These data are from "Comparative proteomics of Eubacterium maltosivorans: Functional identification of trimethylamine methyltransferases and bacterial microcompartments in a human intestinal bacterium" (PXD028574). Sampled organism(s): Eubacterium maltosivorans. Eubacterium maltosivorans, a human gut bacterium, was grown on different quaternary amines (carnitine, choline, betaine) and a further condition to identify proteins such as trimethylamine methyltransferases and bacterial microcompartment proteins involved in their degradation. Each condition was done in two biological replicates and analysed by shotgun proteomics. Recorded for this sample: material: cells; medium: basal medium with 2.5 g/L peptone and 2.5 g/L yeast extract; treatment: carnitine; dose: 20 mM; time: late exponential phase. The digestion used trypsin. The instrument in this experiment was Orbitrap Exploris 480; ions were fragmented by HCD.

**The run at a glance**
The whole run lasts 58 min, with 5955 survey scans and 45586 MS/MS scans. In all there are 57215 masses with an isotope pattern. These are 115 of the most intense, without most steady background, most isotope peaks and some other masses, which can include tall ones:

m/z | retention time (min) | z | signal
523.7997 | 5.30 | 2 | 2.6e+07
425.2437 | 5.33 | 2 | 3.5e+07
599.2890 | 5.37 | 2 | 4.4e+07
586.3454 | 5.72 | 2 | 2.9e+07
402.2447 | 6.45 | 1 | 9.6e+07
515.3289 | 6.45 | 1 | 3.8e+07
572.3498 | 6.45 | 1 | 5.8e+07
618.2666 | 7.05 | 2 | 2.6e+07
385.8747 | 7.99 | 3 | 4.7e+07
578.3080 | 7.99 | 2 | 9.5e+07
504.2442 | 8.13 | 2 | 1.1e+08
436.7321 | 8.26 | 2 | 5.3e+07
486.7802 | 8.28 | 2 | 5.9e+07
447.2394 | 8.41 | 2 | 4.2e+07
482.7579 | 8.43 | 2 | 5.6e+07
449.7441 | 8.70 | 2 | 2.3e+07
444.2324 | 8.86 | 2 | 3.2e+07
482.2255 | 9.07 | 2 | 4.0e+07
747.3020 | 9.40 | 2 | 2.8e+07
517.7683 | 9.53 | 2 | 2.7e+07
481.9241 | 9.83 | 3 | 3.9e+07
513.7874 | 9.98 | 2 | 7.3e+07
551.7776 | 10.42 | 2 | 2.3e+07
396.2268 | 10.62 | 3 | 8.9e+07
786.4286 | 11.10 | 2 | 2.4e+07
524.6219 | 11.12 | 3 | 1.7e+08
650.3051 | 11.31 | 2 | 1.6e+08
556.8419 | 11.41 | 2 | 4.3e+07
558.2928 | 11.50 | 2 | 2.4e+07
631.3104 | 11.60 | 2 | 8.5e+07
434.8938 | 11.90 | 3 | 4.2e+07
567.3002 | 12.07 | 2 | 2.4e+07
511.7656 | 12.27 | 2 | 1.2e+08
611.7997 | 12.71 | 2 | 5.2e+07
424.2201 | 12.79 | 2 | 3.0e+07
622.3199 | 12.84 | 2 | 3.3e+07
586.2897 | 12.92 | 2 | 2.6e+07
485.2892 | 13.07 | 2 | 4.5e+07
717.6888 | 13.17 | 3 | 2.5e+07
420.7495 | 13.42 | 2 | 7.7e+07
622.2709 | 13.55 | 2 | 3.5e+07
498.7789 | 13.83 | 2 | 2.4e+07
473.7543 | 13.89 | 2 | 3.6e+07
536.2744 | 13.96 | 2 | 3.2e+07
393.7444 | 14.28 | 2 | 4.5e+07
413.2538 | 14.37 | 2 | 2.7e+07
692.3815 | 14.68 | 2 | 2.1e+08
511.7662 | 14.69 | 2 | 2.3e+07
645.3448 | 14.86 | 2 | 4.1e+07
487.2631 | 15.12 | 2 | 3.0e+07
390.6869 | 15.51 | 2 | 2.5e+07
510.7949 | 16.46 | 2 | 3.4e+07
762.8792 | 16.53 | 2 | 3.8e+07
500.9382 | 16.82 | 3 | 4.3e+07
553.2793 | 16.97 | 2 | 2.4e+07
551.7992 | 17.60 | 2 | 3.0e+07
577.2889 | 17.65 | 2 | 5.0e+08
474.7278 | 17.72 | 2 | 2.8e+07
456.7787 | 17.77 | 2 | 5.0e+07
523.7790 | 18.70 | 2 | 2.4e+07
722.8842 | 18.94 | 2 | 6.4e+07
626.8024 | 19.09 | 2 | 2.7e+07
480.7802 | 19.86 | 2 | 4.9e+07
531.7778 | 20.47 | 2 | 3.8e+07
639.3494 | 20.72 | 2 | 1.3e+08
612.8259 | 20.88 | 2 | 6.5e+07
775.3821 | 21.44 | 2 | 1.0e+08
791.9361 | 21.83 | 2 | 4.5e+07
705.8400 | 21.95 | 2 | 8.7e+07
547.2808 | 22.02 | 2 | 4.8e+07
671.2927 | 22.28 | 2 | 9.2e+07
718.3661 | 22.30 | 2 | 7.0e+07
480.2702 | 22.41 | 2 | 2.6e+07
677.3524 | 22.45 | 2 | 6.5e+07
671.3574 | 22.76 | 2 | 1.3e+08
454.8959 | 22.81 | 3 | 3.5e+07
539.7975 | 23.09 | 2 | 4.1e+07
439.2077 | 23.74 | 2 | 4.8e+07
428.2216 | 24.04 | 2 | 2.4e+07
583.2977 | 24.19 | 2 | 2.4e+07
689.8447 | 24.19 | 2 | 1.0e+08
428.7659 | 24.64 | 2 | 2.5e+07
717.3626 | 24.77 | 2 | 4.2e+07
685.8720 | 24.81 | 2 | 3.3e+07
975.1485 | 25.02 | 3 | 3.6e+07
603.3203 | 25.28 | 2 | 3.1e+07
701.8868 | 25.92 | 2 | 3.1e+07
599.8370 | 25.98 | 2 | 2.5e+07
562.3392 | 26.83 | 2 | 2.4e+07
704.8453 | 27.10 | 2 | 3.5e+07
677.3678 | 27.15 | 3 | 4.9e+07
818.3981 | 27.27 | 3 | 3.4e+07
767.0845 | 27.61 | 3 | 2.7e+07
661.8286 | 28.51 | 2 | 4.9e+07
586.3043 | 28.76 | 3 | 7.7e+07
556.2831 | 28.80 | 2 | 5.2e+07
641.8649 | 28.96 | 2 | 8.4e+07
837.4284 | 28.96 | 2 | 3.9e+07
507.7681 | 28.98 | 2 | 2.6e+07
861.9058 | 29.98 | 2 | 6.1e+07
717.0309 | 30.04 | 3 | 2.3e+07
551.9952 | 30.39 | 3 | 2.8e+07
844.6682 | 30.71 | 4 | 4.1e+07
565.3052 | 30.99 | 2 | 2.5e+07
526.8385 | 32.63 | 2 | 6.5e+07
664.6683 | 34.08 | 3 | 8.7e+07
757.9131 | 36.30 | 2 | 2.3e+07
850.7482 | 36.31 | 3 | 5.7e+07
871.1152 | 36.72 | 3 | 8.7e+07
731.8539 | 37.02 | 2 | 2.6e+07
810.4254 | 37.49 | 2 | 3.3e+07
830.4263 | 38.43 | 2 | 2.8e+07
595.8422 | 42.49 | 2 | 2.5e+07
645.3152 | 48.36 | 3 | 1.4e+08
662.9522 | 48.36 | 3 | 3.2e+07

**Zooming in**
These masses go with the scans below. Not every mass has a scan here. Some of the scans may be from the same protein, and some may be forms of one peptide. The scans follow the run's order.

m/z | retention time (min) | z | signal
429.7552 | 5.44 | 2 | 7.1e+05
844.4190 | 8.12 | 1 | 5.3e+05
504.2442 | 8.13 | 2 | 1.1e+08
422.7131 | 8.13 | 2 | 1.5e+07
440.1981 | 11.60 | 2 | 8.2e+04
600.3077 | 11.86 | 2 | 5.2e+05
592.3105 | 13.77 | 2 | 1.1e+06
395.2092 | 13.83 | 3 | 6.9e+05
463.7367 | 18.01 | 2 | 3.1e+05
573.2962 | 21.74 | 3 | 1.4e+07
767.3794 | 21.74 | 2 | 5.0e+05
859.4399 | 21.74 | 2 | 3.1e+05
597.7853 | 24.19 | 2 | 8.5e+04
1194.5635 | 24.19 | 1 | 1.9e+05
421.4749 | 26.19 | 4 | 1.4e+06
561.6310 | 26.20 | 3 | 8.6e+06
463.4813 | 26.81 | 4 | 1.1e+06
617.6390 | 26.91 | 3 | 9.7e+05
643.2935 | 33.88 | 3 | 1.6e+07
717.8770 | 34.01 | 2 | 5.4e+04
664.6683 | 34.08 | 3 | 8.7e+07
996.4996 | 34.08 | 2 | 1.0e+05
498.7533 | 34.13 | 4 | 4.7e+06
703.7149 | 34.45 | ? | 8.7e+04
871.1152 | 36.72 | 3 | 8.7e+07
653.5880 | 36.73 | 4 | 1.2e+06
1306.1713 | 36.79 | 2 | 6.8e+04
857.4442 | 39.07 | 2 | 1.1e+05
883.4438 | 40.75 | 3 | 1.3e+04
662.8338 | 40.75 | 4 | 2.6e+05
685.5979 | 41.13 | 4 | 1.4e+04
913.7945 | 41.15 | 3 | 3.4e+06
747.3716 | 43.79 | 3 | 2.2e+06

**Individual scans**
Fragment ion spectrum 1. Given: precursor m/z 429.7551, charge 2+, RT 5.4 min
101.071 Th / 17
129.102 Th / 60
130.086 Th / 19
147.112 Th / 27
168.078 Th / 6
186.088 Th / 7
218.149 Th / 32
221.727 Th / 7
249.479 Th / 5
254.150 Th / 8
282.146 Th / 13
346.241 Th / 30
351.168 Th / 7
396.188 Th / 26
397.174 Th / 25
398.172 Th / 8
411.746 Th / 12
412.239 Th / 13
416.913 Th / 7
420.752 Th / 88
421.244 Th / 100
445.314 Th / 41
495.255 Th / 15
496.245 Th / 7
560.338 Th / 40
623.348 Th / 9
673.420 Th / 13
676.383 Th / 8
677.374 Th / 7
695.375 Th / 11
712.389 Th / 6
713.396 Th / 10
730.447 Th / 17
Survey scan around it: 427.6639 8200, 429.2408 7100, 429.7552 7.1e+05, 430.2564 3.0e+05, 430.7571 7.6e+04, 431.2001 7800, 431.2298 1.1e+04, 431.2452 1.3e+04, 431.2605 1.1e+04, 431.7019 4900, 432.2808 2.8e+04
Match: QGLDVKAK
Estimated confidence: 0.99
Annotated peaks:
a1	101.07
y1-18	129.10
y1-17	130.09
y1	147.11
b2-18	168.08
b2	186.09
y2	218.15
b3-17	282.15
y3	346.24
b4-18	396.19
b4-17	397.17
prec-18^2	420.75
prec-17^2	421.24
y4	445.31
b5-18	495.26
b5-17	496.25
y5	560.34
b6-18	623.35
y6	673.42
b7-17	695.38
b7	712.39
y7	730.45

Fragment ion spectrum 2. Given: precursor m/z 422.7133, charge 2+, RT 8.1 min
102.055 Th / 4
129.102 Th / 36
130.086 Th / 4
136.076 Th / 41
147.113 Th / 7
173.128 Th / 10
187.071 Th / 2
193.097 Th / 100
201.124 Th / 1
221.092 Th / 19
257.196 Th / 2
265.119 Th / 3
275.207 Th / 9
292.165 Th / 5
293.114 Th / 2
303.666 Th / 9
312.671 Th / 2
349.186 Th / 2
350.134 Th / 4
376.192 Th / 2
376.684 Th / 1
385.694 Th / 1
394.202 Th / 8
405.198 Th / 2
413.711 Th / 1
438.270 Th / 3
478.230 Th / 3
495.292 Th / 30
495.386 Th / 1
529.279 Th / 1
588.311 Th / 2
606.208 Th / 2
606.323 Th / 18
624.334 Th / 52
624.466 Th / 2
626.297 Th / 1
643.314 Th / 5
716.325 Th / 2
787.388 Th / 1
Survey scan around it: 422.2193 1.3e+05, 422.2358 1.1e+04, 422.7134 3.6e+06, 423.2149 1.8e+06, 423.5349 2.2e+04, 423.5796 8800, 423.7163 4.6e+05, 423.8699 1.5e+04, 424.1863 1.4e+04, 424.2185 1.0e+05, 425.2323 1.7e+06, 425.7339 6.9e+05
Match: GYEGYKK
Estimated confidence: 0.99
Annotated peaks:
Imm-E	102.06
y1-18	129.10
y1-17	130.09
Imm-Y	136.08
y1	147.11
internal-EG	187.07
a2	193.10
b2	221.09
y2-18	257.20
internal-YE-28	265.12
y2	275.21
internal-YK	292.17
internal-YE	293.11
y5-18^2	303.67
y5^2	312.67
internal-GYK	349.19
b3	350.13
y6^2	394.20
prec-18^2	413.71
y3	438.27
internal-EGYK	478.23
y4	495.29
y5-18	606.32
y5	624.33

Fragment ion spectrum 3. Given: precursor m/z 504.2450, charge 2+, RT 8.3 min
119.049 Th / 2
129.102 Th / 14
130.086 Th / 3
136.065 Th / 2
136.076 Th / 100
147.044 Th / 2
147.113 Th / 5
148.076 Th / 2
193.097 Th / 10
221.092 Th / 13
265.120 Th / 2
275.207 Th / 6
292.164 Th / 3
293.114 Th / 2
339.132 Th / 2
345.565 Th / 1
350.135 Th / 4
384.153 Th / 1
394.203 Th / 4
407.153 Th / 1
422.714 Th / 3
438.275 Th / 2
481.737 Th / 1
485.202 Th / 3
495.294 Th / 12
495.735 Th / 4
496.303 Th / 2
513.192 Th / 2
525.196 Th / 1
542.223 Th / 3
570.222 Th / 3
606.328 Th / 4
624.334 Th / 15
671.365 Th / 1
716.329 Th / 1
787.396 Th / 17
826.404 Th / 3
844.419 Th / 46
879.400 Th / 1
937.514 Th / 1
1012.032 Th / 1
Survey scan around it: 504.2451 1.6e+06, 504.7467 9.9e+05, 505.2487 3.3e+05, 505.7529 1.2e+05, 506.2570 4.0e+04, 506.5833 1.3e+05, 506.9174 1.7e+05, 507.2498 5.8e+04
Against scan 2, the neutral mass is about 163.06 Da heavier. The two peak together, so the shorter may have broken off the longer in the ion source. Recurring here: that scan's y1, y2, y3, y4, y5 and y6^2. Shifted by that mass: scan 2's b2 to 384.15 (b3 here), b3 to 513.19 (b4 here).
Match: YGYEGYKK
Estimated confidence: 0.99
Annotated peaks:
y1-18	129.10
y1-17	130.09
Imm-Y	136.08
y1	147.11
a2	193.10
b2	221.09
internal-YE-28	265.12
y2	275.21
internal-YK	292.16
internal-YE	293.11
internal-GYE	350.14
b3	384.15
y6^2	394.20
internal-GYEG	407.15
y7^2	422.71
y3	438.28
a4	485.20
y4	495.29
prec-17^2	495.74
b4	513.19
a5	542.22
b5	570.22
y5-18	606.33
y5	624.33
y6	787.40
y7-18	826.40
y7	844.42

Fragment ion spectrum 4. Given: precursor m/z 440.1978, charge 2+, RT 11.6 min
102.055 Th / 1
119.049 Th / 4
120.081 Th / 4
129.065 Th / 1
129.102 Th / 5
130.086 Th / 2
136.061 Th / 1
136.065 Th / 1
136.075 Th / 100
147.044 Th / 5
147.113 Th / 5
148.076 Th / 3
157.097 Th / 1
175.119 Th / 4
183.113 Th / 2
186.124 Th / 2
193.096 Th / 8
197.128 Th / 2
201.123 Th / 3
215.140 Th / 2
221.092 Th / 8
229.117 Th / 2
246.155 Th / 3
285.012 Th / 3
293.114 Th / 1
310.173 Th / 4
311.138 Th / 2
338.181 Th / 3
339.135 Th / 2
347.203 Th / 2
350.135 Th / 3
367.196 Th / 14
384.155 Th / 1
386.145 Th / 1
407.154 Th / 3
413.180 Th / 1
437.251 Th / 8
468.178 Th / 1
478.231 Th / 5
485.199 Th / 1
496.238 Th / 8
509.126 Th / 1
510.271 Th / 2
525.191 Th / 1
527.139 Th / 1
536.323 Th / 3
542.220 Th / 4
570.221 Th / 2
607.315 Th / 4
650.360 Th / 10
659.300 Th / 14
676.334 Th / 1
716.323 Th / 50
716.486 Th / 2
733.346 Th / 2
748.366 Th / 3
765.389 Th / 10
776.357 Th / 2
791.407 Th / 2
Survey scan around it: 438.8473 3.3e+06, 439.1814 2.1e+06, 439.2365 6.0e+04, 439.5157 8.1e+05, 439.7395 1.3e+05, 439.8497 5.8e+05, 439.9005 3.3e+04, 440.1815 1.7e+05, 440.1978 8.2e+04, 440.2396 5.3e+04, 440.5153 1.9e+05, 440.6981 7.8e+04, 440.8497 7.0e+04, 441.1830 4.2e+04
Against scan 3, the neutral mass is about 128.09 Da lighter. Shared peaks include scan 3's b2, b3, b5 and y1. Shifted by that mass: that scan's y3 to 310.17 (y2 here), y4 to 367.20 (y3 here), y5 to 496.24 (y4 here), y6 to 659.30 (y5 here), y7 to 716.32 (y6 here).
Match: YGYEGYK
Estimated confidence: 0.99
Annotated peaks:
Imm-E	102.06
y1-18	129.10
y1-17	130.09
Imm-Y	136.08
y1	147.11
a2	193.10
b2	221.09
internal-YE	293.11
y2	310.17
internal-GYE	350.14
y3	367.20
b3	384.16
internal-GYEG	407.15
y4-18	478.23
y4	496.24
a5	542.22
b5	570.22
y5	659.30
y6	716.32

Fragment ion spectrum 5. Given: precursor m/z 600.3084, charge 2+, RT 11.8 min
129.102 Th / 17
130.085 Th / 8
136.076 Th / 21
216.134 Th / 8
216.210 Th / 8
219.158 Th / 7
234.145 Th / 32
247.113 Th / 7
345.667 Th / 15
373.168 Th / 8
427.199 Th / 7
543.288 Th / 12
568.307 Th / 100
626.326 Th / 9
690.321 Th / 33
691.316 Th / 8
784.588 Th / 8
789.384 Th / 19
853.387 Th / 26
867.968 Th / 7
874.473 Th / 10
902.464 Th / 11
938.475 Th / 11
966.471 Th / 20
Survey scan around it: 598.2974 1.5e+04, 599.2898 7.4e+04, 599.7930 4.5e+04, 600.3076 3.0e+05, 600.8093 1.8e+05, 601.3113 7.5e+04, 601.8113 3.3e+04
Match: TRDVAM[Oxidation]YISK
Estimated confidence: 0.90
Annotated peaks:
y1-18	129.10
y1-17	130.09
Imm-Y	136.08
y2-18	216.13
y2	234.15
b6^2	345.67
b7^2	427.20
b5	543.29
prec-64^2	568.31
b6-64	626.33
b6	690.32
b7-64	789.38
b7	853.39
a8	938.48
b8	966.47

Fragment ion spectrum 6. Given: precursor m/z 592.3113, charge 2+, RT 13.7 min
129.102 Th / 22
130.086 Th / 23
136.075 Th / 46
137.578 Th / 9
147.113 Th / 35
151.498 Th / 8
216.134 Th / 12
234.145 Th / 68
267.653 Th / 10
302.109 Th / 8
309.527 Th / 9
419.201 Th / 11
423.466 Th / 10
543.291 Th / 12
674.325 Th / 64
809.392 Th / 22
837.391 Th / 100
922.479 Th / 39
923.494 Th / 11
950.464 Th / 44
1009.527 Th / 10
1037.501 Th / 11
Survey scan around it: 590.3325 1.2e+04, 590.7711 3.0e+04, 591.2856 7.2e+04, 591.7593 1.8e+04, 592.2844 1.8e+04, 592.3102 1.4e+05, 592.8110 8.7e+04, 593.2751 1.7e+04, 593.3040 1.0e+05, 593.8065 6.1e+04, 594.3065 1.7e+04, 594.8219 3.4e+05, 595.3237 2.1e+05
Against scan 5, this peptide measures about 15.99 Da lighter. The peaks in common include that scan's b5 and y2. Shifted by that mass, divided by the ion's charge: scan 5's b6 to 674.33, b7 to 837.39, b7^2 to 419.20, b8 to 950.46.
Match: TRDVAMYISK
Estimated confidence: 0.99
Annotated peaks:
y1-18	129.10
y1-17	130.09
Imm-Y	136.08
y1	147.11
y2-18	216.13
y2	234.15
b7^2	419.20
b5	543.29
b6	674.33
a7	809.39
b7	837.39
a8	922.48
b8	950.46
b9	1037.50

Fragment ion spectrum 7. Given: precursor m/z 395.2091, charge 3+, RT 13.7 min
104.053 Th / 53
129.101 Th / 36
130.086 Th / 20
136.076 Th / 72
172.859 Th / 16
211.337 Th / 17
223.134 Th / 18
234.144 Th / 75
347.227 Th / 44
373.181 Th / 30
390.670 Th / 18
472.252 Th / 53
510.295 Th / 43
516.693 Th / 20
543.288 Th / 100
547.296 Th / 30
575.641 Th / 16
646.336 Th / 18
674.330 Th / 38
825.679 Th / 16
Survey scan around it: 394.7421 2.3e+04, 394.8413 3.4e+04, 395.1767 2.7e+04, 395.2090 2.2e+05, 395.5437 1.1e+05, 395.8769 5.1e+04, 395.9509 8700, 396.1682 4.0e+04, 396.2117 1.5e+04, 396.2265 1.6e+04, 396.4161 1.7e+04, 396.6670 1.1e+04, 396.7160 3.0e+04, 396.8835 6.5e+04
Same neutral mass as scan 6, at another charge and at about the same time. Recurring here: that scan's b5, b6 and y2.
Match: TRDVAMYISK
Estimated confidence: 0.99
Annotated peaks:
Imm-M	104.05
y1-18	129.10
y1-17	130.09
Imm-Y	136.08
y2	234.14
y3	347.23
b3	373.18
b4	472.25
y4	510.30
b5	543.29
a6	646.34
b6	674.33

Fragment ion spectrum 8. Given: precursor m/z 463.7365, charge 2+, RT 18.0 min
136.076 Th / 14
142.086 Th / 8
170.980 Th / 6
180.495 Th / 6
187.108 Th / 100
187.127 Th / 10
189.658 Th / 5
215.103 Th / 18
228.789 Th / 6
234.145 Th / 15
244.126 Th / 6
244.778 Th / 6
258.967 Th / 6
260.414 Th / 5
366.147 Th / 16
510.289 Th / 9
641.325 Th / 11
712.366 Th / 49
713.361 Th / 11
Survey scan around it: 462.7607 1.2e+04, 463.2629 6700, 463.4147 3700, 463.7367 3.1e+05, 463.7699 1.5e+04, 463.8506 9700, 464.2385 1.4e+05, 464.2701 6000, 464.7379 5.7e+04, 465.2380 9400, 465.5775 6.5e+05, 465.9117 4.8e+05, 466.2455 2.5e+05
Against scan 7, this peptide measures about 257.15 Da lighter. The peaks in common include that scan's y2 and y4. Shifted by that mass: scan 7's b4 to 215.10 (b2 here).
Match: DVAMYISK
Estimated confidence: 0.99
Annotated peaks:
Imm-Y	136.08
a2	187.11
b2	215.10
y2	234.15
internal-AMY	366.15
y4	510.29
y5	641.33
y6	712.37

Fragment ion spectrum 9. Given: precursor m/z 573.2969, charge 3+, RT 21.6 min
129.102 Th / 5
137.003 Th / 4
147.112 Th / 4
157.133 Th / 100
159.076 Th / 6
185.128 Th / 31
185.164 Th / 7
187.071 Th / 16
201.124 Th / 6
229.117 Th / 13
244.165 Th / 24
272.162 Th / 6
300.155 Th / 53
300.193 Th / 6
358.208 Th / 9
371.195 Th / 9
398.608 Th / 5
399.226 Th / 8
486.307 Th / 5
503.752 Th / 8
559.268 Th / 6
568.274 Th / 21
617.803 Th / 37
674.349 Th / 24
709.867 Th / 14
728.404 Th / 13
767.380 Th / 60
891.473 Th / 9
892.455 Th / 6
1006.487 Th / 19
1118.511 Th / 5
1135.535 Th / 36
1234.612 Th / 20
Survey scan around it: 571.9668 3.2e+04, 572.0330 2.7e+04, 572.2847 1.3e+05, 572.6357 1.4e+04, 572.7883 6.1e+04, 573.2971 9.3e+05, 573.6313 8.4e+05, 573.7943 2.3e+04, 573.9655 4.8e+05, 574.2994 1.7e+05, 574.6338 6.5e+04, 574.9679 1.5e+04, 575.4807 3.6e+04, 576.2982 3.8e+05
Match: ALDALVEDYNQKNPK
Estimated confidence: 0.99
Annotated peaks:
y1-18	129.10
y1	147.11
a2	157.13
internal-DA-28	159.08
b2	185.13
internal-DA	187.07
internal-LD-28	201.12
internal-LD	229.12
y2	244.17
a3	272.16
b3	300.16
y3	358.21
b4	371.20
internal-DALV	399.23
y4	486.31
y8^2	503.75
y9-18^2	559.27
y9^2	568.27
y10^2	617.80
y11^2	674.35
y12^2	709.87
y6	728.40
y13^2	767.38
y7	891.47
y8	1006.49
y9-17	1118.51
y9	1135.54
y10	1234.61

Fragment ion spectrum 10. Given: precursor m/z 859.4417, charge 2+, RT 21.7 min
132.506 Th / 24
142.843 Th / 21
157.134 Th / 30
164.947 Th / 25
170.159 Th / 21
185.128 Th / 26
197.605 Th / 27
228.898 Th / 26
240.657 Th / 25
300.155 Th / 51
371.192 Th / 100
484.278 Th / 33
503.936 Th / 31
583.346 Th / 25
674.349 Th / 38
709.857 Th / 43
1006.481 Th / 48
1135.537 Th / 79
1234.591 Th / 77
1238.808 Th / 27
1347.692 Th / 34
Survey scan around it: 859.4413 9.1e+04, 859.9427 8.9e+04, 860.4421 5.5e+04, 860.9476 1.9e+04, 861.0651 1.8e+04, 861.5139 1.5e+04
The same neutral mass as scan 9, at another charge and at about the same time. Recurring here: scan 9's b2, b3, b4, y9 and y11^2.
Match: ALDALVEDYNQKNPK
Estimated confidence: 0.90
Annotated peaks:
a2	157.13
b2	185.13
b3	300.16
b4	371.19
b5	484.28
b6	583.35
y11^2	674.35
y9	1135.54
y11	1347.69

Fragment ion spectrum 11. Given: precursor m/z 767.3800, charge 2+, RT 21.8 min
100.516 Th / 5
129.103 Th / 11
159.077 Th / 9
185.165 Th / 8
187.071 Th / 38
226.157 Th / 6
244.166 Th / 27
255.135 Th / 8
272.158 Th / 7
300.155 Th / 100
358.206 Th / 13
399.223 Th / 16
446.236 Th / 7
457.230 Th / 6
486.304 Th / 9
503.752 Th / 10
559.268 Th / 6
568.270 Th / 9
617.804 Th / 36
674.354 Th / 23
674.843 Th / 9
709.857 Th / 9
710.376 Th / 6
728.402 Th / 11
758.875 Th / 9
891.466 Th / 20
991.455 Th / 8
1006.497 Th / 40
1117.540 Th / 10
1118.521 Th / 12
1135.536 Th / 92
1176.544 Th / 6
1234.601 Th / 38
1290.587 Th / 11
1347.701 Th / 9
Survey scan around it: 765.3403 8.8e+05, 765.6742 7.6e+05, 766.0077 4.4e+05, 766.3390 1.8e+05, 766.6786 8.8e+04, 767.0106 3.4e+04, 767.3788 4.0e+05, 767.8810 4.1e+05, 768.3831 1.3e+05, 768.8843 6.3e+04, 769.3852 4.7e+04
Compared with scan 10, this peptide measures about 184.12 Da lighter. The two peak together, so the shorter may have broken off the longer in the ion source. Recurring here: that scan's y9, y11 and y11^2. Moved by the same mass: that scan's b4 to 187.07 (b2 here), b5 to 300.16 (b3 here), b6 to 399.22 (b4 here).
Match: DALVEDYNQKNPK
Estimated confidence: 0.99
Annotated peaks:
y1-18	129.10
a2	159.08
b2	187.07
y2	244.17
a3	272.16
b3	300.16
y3	358.21
b4	399.22
y7^2	446.24
internal-LVED	457.23
y4	486.30
y8^2	503.75
y9-18^2	559.27
y9^2	568.27
y10^2	617.80
y11^2	674.35
y12^2	709.86
y6	728.40
prec-17^2	758.88
y7	891.47
y8	1006.50
y9-18	1117.54
y9-17	1118.52
y9	1135.54
b10	1176.54
y10	1234.60
b11	1290.59
y11	1347.70

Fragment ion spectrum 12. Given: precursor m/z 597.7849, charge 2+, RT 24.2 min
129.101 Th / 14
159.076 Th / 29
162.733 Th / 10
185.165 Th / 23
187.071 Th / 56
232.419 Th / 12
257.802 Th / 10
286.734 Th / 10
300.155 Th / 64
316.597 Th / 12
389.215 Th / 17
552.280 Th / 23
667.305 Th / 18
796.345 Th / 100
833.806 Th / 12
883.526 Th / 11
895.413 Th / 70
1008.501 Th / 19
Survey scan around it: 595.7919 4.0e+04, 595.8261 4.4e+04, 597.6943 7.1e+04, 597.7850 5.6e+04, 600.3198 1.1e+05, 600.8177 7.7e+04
Against scan 11, this peptide measures about 339.19 Da lighter. Shared peaks include scan 11's b2 and b3. Moved by the same mass: that scan's y6 to 389.22 (y3 here), y7 to 552.28 (y4 here), y8 to 667.31 (y5 here), y9 to 796.35 (y6 here), y10 to 895.41 (y7 here).
Match: DALVEDYNQK
Estimated confidence: 0.99
Annotated peaks:
y1-18	129.10
a2	159.08
b2	187.07
b3	300.16
y3	389.22
y4	552.28
y5	667.31
y6	796.35
y7	895.41
y8	1008.50

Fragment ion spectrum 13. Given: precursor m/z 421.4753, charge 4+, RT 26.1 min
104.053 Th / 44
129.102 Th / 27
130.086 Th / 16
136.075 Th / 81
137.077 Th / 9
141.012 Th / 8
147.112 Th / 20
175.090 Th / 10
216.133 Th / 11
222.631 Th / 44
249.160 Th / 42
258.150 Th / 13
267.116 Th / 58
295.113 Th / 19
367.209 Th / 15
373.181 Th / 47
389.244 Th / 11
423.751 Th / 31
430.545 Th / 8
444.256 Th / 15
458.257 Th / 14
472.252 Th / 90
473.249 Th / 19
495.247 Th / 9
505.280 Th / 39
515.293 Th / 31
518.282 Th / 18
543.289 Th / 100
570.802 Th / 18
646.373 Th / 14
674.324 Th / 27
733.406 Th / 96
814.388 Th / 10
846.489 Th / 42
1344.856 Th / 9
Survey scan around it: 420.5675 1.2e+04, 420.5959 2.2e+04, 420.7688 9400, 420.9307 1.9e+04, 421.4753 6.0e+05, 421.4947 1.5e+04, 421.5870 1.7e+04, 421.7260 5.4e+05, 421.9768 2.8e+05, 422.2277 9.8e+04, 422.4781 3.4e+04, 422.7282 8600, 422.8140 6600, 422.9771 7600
Compared with scan 6, the neutral mass is about 499.26 Da heavier. Recurring here: scan 6's b5, b6 and y1. Shifted by that mass: that scan's y2 to 733.41 (y6 here).
Match: TRDVAMYISKELEK
Estimated confidence: 0.99
Annotated peaks:
Imm-M	104.05
y1-18	129.10
y1-17	130.09
Imm-Y	136.08
Imm-Y isotope	137.08
y1	147.11
y5^3	216.13
y2-18	258.15
internal-MY-28	267.12
internal-MY	295.11
y6^2	367.21
b3	373.18
y3	389.24
y7^2	423.75
a4	444.26
internal-ISKE	458.26
b4	472.25
y8^2	505.28
a5	515.29
y4	518.28
b5	543.29
y9^2	570.80
y5	646.37
b6	674.32
y6	733.41
y7	846.49

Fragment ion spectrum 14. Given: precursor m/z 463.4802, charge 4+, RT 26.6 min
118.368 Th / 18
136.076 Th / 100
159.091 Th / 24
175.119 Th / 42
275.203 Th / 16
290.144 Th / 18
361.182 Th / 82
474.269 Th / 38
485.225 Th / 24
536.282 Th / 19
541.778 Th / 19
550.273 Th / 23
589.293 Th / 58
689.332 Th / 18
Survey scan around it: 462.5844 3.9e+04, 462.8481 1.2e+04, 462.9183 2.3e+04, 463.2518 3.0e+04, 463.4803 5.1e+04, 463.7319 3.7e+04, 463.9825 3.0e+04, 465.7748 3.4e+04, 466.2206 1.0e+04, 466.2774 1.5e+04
Match: KDANKEWNLYDLADR
Estimated confidence: 0.90
Annotated peaks:
Imm-Y	136.08
Imm-W	159.09
y1	175.12
y2	290.14
y3	361.18
y4	474.27
b8-17^2	485.23
b9^2	550.27
y5	589.29
b11^2	689.33

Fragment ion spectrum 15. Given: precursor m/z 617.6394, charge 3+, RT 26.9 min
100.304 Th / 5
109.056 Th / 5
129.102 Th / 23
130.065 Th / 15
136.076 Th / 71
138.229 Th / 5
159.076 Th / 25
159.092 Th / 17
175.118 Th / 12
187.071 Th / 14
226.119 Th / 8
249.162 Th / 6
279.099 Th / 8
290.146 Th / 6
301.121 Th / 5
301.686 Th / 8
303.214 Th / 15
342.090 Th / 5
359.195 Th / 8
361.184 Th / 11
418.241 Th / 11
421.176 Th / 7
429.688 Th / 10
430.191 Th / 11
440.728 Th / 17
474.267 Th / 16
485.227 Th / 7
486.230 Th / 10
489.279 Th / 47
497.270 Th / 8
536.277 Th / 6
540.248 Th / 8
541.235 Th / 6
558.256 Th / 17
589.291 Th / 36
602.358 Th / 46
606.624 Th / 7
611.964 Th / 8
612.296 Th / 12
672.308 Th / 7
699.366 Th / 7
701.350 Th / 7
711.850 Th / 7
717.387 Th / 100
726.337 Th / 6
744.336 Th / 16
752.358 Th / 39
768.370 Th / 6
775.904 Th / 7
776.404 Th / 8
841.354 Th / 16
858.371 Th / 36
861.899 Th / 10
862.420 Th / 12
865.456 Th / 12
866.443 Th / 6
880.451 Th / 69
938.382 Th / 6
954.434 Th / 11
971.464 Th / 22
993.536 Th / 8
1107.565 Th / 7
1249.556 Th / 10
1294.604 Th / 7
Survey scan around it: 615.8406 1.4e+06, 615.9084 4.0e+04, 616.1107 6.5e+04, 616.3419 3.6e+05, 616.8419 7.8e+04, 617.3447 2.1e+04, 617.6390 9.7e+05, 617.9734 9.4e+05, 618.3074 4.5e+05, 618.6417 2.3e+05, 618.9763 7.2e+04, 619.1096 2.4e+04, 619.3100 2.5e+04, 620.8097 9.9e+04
The same neutral mass and time as scan 14, whose y2, y3, y4 and y5 recur. So it is probably the same peptide, though this scan can't settle it alone.
Match: no reliable match

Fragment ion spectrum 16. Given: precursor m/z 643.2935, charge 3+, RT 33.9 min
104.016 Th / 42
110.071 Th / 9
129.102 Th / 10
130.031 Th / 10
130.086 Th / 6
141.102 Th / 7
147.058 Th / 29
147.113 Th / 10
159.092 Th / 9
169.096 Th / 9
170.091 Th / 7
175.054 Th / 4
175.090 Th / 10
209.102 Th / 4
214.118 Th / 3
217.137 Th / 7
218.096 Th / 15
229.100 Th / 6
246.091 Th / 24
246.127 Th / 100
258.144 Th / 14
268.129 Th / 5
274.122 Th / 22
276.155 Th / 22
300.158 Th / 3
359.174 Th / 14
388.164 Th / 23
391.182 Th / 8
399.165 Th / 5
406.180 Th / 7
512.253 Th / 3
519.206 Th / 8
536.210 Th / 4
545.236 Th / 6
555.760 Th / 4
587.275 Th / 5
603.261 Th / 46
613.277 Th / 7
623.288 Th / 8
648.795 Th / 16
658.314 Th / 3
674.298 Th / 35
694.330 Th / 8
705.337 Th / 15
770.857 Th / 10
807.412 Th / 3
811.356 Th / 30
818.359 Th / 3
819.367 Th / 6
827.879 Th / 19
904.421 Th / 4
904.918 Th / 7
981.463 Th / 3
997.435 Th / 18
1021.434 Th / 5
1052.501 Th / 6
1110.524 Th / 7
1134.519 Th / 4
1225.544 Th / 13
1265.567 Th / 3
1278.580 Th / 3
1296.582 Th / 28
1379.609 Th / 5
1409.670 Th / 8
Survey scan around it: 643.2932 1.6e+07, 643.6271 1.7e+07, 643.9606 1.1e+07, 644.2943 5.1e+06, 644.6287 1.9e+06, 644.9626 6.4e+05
Match: C[Propionamide]VNMIADLWHAPDDEK
Estimated confidence: 0.75
Annotated peaks:
Imm-H	110.07
y1-18	129.10
y1-17	130.09
internal-AP-28	141.10
a1	147.06
y1	147.11
Imm-W	159.09
internal-AP	169.10
internal-HA	209.10
internal-VN	214.12
internal-NM-28	218.10
internal-NM	246.09
a2	246.13
y2-18	258.14
b2	274.12
y2	276.16
internal-NMI	359.17
b3	388.16
y3	391.18
y7^2	406.18
b4	519.21
y9^2	555.76
y5	603.26
y10^2	613.28
y11^2	648.80
y6	674.30
y12^2	705.34
y13^2	770.86
y7	811.36
b7	818.36
y14-17^2	819.37
y14^2	827.88
y8	997.44
y9	1110.52
y10	1225.54
y11-18	1278.58
y11	1296.58
y12	1409.67

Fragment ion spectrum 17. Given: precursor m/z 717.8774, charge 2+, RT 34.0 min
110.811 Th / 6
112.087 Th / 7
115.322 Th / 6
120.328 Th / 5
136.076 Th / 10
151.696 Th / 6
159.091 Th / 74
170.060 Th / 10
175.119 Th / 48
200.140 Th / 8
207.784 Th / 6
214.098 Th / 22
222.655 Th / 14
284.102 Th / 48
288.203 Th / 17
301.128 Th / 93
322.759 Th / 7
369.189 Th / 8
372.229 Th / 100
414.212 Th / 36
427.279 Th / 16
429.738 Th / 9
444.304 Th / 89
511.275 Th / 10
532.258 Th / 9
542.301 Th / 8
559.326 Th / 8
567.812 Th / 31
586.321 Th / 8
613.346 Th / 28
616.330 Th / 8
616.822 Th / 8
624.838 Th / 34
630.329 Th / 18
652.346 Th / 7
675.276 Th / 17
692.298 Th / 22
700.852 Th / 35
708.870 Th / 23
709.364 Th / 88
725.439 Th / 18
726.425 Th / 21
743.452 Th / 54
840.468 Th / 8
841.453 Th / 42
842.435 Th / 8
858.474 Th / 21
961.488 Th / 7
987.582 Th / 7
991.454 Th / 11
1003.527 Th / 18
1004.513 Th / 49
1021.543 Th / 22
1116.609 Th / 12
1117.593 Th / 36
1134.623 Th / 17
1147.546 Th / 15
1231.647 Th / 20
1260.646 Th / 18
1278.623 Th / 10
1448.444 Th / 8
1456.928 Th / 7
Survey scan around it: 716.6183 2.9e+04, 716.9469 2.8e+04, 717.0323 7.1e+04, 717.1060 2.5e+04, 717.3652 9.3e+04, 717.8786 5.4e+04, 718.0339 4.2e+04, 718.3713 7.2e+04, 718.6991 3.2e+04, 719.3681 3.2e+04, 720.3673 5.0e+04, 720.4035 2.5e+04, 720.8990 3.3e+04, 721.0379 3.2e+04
Match: WNLYDLADRIR
Estimated confidence: 0.99
Annotated peaks:
Imm-R-17	112.09
Imm-Y	136.08
Imm-W	159.09
y1	175.12
b2-17	284.10
y2	288.20
b2	301.13
y6^2	372.23
b3	414.21
y3-17	427.28
y7^2	429.74
y3	444.30
y8^2	511.28
y4-17	542.30
y4	559.33
y9^2	567.81
y5-17	613.35
y10-17^2	616.33
y10^2	624.84
b5-17	675.28
b5	692.30
prec-18^2	708.87
prec-17^2	709.36
y6-18	725.44
y6-17	726.43
y6	743.45
y7-18	840.47
y7-17	841.45
y7	858.47
b8	991.45
y8-18	1003.53
y8-17	1004.51
y8	1021.54
y9-18	1116.61
y9-17	1117.59
y9	1134.62
b9	1147.55
y10-17	1231.65
b10	1260.65

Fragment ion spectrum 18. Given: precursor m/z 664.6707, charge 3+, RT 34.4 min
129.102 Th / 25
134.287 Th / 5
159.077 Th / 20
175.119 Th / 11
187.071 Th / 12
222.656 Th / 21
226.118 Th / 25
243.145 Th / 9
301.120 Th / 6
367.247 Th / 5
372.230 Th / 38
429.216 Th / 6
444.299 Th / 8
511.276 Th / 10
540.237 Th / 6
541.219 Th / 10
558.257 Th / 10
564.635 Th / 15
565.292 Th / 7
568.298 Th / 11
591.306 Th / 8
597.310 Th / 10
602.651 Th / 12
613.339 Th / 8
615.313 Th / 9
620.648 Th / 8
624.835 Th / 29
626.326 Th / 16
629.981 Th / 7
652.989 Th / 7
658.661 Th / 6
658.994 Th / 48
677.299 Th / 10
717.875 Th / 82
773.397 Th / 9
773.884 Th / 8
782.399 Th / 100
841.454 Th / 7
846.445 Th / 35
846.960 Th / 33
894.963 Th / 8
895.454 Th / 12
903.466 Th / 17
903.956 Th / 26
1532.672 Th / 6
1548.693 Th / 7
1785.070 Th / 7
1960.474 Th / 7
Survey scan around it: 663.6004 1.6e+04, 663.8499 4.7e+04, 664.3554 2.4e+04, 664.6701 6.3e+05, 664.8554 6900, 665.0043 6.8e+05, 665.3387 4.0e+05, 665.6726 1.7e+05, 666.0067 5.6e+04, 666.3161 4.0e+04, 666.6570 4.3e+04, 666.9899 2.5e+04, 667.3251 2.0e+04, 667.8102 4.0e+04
Against scan 17, this peptide measures about 557.25 Da heavier. Shared peaks include scan 17's y1, y3, y6^2, y8^2 and y10^2. Shifted by that mass, divided by the ion's charge: scan 17's b8 to 1548.69 (b13 here), y9^2 to 846.45 (y13^2 here).
Match: DANKEWNLYDLADRIR
Estimated confidence: 0.99
Annotated peaks:
a2	159.08
y1	175.12
b2	187.07
y3^2	222.66
internal-NK	243.15
y6^2	372.23
y3	444.30
y8^2	511.28
b5-18	540.24
b5-17	541.22
b5	558.26
y13^3	564.64
y14^3	602.65
y5-17	613.34
y10^2	624.84
y15^3	626.33
prec-18^3	658.66
prec-17^3	658.99
y11^2	717.88
y12-18^2	773.40
y12-17^2	773.88
y12^2	782.40
y7-17	841.45
y13^2	846.45
y14-17^2	894.96
y14^2	903.47
b13	1548.69

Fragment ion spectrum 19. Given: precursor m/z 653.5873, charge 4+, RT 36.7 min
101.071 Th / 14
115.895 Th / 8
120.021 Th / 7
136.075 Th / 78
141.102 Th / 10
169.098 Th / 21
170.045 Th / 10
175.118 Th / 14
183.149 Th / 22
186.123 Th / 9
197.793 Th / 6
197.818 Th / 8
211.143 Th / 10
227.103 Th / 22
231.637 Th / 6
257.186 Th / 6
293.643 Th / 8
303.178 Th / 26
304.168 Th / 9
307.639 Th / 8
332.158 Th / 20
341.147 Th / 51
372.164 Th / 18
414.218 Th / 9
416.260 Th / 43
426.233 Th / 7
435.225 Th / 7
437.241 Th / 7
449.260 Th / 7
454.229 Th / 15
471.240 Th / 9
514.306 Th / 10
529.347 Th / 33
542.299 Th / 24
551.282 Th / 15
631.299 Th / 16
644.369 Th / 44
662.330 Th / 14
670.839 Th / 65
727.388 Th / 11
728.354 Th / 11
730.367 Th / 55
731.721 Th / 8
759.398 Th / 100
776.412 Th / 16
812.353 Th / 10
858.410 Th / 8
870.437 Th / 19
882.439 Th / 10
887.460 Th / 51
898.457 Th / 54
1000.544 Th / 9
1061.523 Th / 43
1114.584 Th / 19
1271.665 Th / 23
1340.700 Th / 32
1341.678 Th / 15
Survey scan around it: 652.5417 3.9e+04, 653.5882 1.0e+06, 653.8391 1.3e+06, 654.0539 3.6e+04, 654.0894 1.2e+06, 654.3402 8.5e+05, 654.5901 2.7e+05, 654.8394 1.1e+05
Match: MKGWQVPAYPLPENLQDDIIQR
Estimated confidence: 0.99
Annotated peaks:
Imm-Q	101.07
Imm-Y	136.08
internal-PA-28	141.10
internal-PA	169.10
y1	175.12
internal-PL-28	183.15
internal-KG	186.12
internal-PL	211.14
internal-PE	227.10
y2	303.18
b5-17^2	307.64
internal-PAY	332.16
internal-PEN	341.15
internal-GWQ	372.16
b7^2	414.22
y3	416.26
y7-18^2	435.23
internal-PLPE	437.24
internal-LPEN	454.23
y4	529.35
internal-PAYPL	542.30
internal-PLPEN	551.28
b5	631.30
y5	644.37
y11-17^2	662.33
y11^2	670.84
y12^2	727.39
b6	730.37
y6	759.40
y7-17	870.44
y7	887.46
b8	898.46
y8	1000.54
b9	1061.52
y9	1114.58
b11	1271.67
y11	1340.70

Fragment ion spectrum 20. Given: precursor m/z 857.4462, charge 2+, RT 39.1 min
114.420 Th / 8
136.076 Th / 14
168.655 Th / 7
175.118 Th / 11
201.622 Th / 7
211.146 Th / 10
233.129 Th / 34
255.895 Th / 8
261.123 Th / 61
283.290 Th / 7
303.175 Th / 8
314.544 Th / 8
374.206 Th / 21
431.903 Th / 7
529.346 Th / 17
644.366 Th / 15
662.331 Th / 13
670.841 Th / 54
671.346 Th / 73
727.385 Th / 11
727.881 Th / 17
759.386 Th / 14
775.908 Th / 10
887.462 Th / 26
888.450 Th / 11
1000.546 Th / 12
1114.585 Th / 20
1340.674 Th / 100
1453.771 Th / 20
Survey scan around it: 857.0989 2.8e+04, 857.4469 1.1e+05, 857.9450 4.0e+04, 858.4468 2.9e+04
Relative to scan 19, the neutral mass is about 897.44 Da lighter. The peaks in common include that scan's y5, y6, y7, y8, y9, y11, y11^2 and y12^2.
Match: YPLPENLQDDIIQR
Estimated confidence: 0.99
Annotated peaks:
Imm-Y	136.08
y1	175.12
internal-PL	211.15
a2	233.13
b2	261.12
y2	303.18
b3	374.21
y4	529.35
y5	644.37
y11-17^2	662.33
y11^2	670.84
y11^2 isotope	671.35
y12^2	727.39
y12^2 isotope	727.88
y6	759.39
y13^2	775.91
y7	887.46
y8	1000.55
y9	1114.59
y11	1340.67
y12	1453.77

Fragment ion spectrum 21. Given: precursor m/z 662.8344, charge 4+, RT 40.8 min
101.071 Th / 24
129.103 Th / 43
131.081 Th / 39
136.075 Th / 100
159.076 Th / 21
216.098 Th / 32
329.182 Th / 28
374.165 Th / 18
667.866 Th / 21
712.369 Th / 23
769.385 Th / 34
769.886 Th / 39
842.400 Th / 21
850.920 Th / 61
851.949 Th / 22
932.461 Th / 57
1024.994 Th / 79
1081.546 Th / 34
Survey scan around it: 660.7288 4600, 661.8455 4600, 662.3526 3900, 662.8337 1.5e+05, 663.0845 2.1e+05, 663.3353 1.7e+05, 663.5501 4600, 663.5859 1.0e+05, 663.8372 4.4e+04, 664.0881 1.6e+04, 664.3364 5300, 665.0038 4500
Match: SASQIIGQYYNFLRYGYEGYKK
Estimated confidence: 0.90
Annotated peaks:
Imm-Q	101.07
y1-18	129.10
a2	131.08
Imm-Y	136.08
b2	159.08
internal-SQ	216.10
internal-SQI	329.18
b4	374.17
y11^2	712.37
y12^2	769.39
y12^2 isotope	769.89
y13-17^2	842.40
y13^2	850.92
y14^2	932.46
y16^2	1024.99
y17^2	1081.55

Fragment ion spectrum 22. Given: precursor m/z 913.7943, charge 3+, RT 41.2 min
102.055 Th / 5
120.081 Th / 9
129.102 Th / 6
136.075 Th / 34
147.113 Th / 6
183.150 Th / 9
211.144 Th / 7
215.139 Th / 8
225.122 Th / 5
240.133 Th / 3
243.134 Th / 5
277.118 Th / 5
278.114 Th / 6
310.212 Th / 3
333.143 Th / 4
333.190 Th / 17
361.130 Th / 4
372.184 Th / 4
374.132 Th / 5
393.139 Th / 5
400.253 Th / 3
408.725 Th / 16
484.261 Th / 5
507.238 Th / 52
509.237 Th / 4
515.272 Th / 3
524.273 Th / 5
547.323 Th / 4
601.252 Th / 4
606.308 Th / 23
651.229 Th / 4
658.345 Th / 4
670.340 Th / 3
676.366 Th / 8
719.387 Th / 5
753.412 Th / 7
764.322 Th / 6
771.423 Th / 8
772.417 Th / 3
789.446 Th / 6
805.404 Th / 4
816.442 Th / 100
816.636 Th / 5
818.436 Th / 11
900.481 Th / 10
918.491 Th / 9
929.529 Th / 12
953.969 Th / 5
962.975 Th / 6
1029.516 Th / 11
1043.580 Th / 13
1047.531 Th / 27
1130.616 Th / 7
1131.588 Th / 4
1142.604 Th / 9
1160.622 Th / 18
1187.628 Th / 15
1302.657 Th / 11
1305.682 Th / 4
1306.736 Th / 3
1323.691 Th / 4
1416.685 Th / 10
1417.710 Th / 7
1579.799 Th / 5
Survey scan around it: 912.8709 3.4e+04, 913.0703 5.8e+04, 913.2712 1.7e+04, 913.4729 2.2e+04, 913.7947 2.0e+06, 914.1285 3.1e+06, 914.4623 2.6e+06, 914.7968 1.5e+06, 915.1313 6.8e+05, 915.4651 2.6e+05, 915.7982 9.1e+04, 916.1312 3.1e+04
Match: ELEKTGLFEIYNDGSNLPIVC[Propionamide]WK
Estimated confidence: 0.90
Annotated peaks:
a1	102.06
Imm-F	120.08
y1-18	129.10
Imm-Y	136.08
y1	147.11
internal-LP-28	183.15
internal-LP	211.14
a2	215.14
b2-18	225.12
b2	243.13
internal-FE	277.12
internal-YN	278.11
internal-PIV	310.21
y2	333.19
b3	372.18
internal-NDGS	374.13
internal-YND	393.14
internal-KTGL	400.25
y6^2	408.73
internal-PIVC[Propionamide]	484.26
y3	507.24
b9-18^2	515.27
b9^2	524.27
y4	606.31
b6	658.35
internal-PIVC[Propionamide]W	670.34
y5	719.39
b7-18	753.41
b7	771.42
b14^2	805.40
y6	816.44
b8-18	900.48
b8	918.49
y7	929.53
b17-17^2	953.97
b9-18	1029.52
y8	1043.58
b9	1047.53
y9	1130.62
b10-18	1142.60
b10	1160.62
y10	1187.63
y11	1302.66
y22^2	1305.68
b11	1323.69
y12	1416.69

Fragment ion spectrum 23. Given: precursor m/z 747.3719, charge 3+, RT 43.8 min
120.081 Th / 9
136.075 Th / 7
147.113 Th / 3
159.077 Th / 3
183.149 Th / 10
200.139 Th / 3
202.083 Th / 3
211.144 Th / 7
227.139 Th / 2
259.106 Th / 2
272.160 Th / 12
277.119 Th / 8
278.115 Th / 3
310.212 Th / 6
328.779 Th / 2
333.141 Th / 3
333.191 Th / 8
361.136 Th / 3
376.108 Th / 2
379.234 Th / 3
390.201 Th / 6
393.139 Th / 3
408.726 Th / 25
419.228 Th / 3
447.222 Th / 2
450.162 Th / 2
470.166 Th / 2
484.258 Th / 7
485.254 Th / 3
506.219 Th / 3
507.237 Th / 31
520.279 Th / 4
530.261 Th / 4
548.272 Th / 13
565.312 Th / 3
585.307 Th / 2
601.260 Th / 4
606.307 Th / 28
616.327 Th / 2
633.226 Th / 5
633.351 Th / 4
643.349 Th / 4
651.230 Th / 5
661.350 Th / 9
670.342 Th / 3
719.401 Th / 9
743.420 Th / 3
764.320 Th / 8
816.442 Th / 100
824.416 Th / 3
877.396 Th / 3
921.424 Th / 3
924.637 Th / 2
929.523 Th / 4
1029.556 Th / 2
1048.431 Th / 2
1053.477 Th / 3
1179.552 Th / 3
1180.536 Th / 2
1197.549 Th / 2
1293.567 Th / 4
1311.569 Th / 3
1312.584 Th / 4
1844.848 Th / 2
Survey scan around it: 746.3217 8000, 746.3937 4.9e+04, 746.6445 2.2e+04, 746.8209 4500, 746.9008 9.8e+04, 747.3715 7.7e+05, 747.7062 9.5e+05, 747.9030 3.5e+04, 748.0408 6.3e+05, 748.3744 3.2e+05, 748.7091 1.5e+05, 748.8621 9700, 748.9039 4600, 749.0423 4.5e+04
Compared with scan 22, the neutral mass is about 499.27 Da lighter. The peaks in common include scan 22's y1, y2, y3, y4, y5, y6, y6^2 and y7. Moved by the same mass: scan 22's b6 to 159.08 (b2 here), b7 to 272.16 (b3 here), b8 to 419.23 (b4 here), b9 to 548.27 (b5 here), b10 to 661.35 (b6 here).
Match: TGLFEIYNDGSNLPIVC[Propionamide]WK
Estimated confidence: 0.90
Annotated peaks:
Imm-F	120.08
Imm-Y	136.08
y1	147.11
b2	159.08
internal-LP-28	183.15
internal-SN	202.08
internal-LP	211.14
internal-FE-18	259.11
b3	272.16
internal-FE	277.12
internal-YN	278.12
internal-PIV	310.21
y2	333.19
internal-LFE	390.20
internal-YND	393.14
y6^2	408.73
b4	419.23
internal-GLFE	447.22
internal-YNDG	450.16
internal-PIVC[Propionamide]	484.26
y3	507.24
a5	520.28
b5-18	530.26
b5	548.27
y10-18^2	585.31
y4	606.31
b6-18	643.35
b6	661.35
y5	719.40
y6	816.44
b7	824.42
b8-17	921.42
y7	929.52
b9	1053.48
b11	1197.55
b12-18	1293.57
b12	1311.57

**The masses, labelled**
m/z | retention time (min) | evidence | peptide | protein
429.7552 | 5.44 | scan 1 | QGLDVKAK | Glutamate decarboxylase (A0A4P9CDW7)
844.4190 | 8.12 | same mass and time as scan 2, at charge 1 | GYEGYKK | Glutamate decarboxylase (A0A4P9CDW7)
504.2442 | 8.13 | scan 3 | YGYEGYKK | Glutamate decarboxylase (A0A4P9CDW7)
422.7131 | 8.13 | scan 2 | GYEGYKK | Glutamate decarboxylase (A0A4P9CDW7)
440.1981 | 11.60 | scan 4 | YGYEGYK | Glutamate decarboxylase (A0A4P9CDW7)
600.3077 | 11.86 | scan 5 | TRDVAM[Oxidation]YISK | Glutamate decarboxylase (A0A4P9CDW7)
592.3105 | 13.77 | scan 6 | TRDVAMYISK | Glutamate decarboxylase (A0A4P9CDW7)
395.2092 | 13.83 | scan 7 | TRDVAMYISK | Glutamate decarboxylase (A0A4P9CDW7)
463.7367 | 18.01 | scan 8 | DVAMYISK | Glutamate decarboxylase (A0A4P9CDW7)
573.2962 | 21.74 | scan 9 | ALDALVEDYNQKNPK | Glutamate decarboxylase (A0A4P9CDW7)
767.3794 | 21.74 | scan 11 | DALVEDYNQKNPK | Glutamate decarboxylase (A0A4P9CDW7)
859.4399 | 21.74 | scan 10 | ALDALVEDYNQKNPK | Glutamate decarboxylase (A0A4P9CDW7)
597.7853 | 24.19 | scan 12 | DALVEDYNQK | Glutamate decarboxylase (A0A4P9CDW7)
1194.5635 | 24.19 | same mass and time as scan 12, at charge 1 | DALVEDYNQK | Glutamate decarboxylase (A0A4P9CDW7)
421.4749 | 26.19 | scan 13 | TRDVAMYISKELEK | Glutamate decarboxylase (A0A4P9CDW7)
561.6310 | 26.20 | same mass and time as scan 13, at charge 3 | TRDVAMYISKELEK | Glutamate decarboxylase (A0A4P9CDW7)
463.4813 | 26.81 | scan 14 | KDANKEWNLYDLADR | Glutamate decarboxylase (A0A4P9CDW7)
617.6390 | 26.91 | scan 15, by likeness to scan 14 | KDANKEWNLYDLADR | Glutamate decarboxylase (A0A4P9CDW7)
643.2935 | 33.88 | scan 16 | C[Propionamide]VNMIADLWHAPDDEK (uncertain) | Glutamate decarboxylase (A0A4P9CDW7), if the peptide is right
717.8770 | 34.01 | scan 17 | WNLYDLADRIR | Glutamate decarboxylase (A0A4P9CDW7)
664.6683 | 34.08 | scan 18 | DANKEWNLYDLADRIR | Glutamate decarboxylase (A0A4P9CDW7)
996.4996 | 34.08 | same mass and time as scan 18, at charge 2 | DANKEWNLYDLADRIR | Glutamate decarboxylase (A0A4P9CDW7)
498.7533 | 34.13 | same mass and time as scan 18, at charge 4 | DANKEWNLYDLADRIR | Glutamate decarboxylase (A0A4P9CDW7)
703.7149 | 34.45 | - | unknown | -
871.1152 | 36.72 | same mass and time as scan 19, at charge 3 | MKGWQVPAYPLPENLQDDIIQR | Glutamate decarboxylase (A0A4P9CDW7)
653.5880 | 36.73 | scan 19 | MKGWQVPAYPLPENLQDDIIQR | Glutamate decarboxylase (A0A4P9CDW7)
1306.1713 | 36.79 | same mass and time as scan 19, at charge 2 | MKGWQVPAYPLPENLQDDIIQR | Glutamate decarboxylase (A0A4P9CDW7)
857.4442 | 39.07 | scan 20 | YPLPENLQDDIIQR | Glutamate decarboxylase (A0A4P9CDW7)
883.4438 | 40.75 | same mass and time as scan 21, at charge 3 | SASQIIGQYYNFLRYGYEGYKK | Glutamate decarboxylase (A0A4P9CDW7)
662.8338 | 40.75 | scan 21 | SASQIIGQYYNFLRYGYEGYKK | Glutamate decarboxylase (A0A4P9CDW7)
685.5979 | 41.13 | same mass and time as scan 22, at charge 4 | ELEKTGLFEIYNDGSNLPIVC[Propionamide]WK | Glutamate decarboxylase (A0A4P9CDW7)
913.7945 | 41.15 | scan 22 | ELEKTGLFEIYNDGSNLPIVC[Propionamide]WK | Glutamate decarboxylase (A0A4P9CDW7)
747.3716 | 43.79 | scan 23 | TGLFEIYNDGSNLPIVC[Propionamide]WK | Glutamate decarboxylase (A0A4P9CDW7)

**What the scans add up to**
- Scans 1, 2, 3, 4, 5, 6, 7, 8, 9, 10, 11, 12, 13, 14, 17, 18, 19, 20, 21, 22 and 23: 18 peptides of Glutamate decarboxylase (CPZ25_017700, A0A4P9CDW7). These scans cover residues 148-155, 225-239, 324-345, 350-382 and 385-423 of its 472 residues. Scan 16 may belong here too.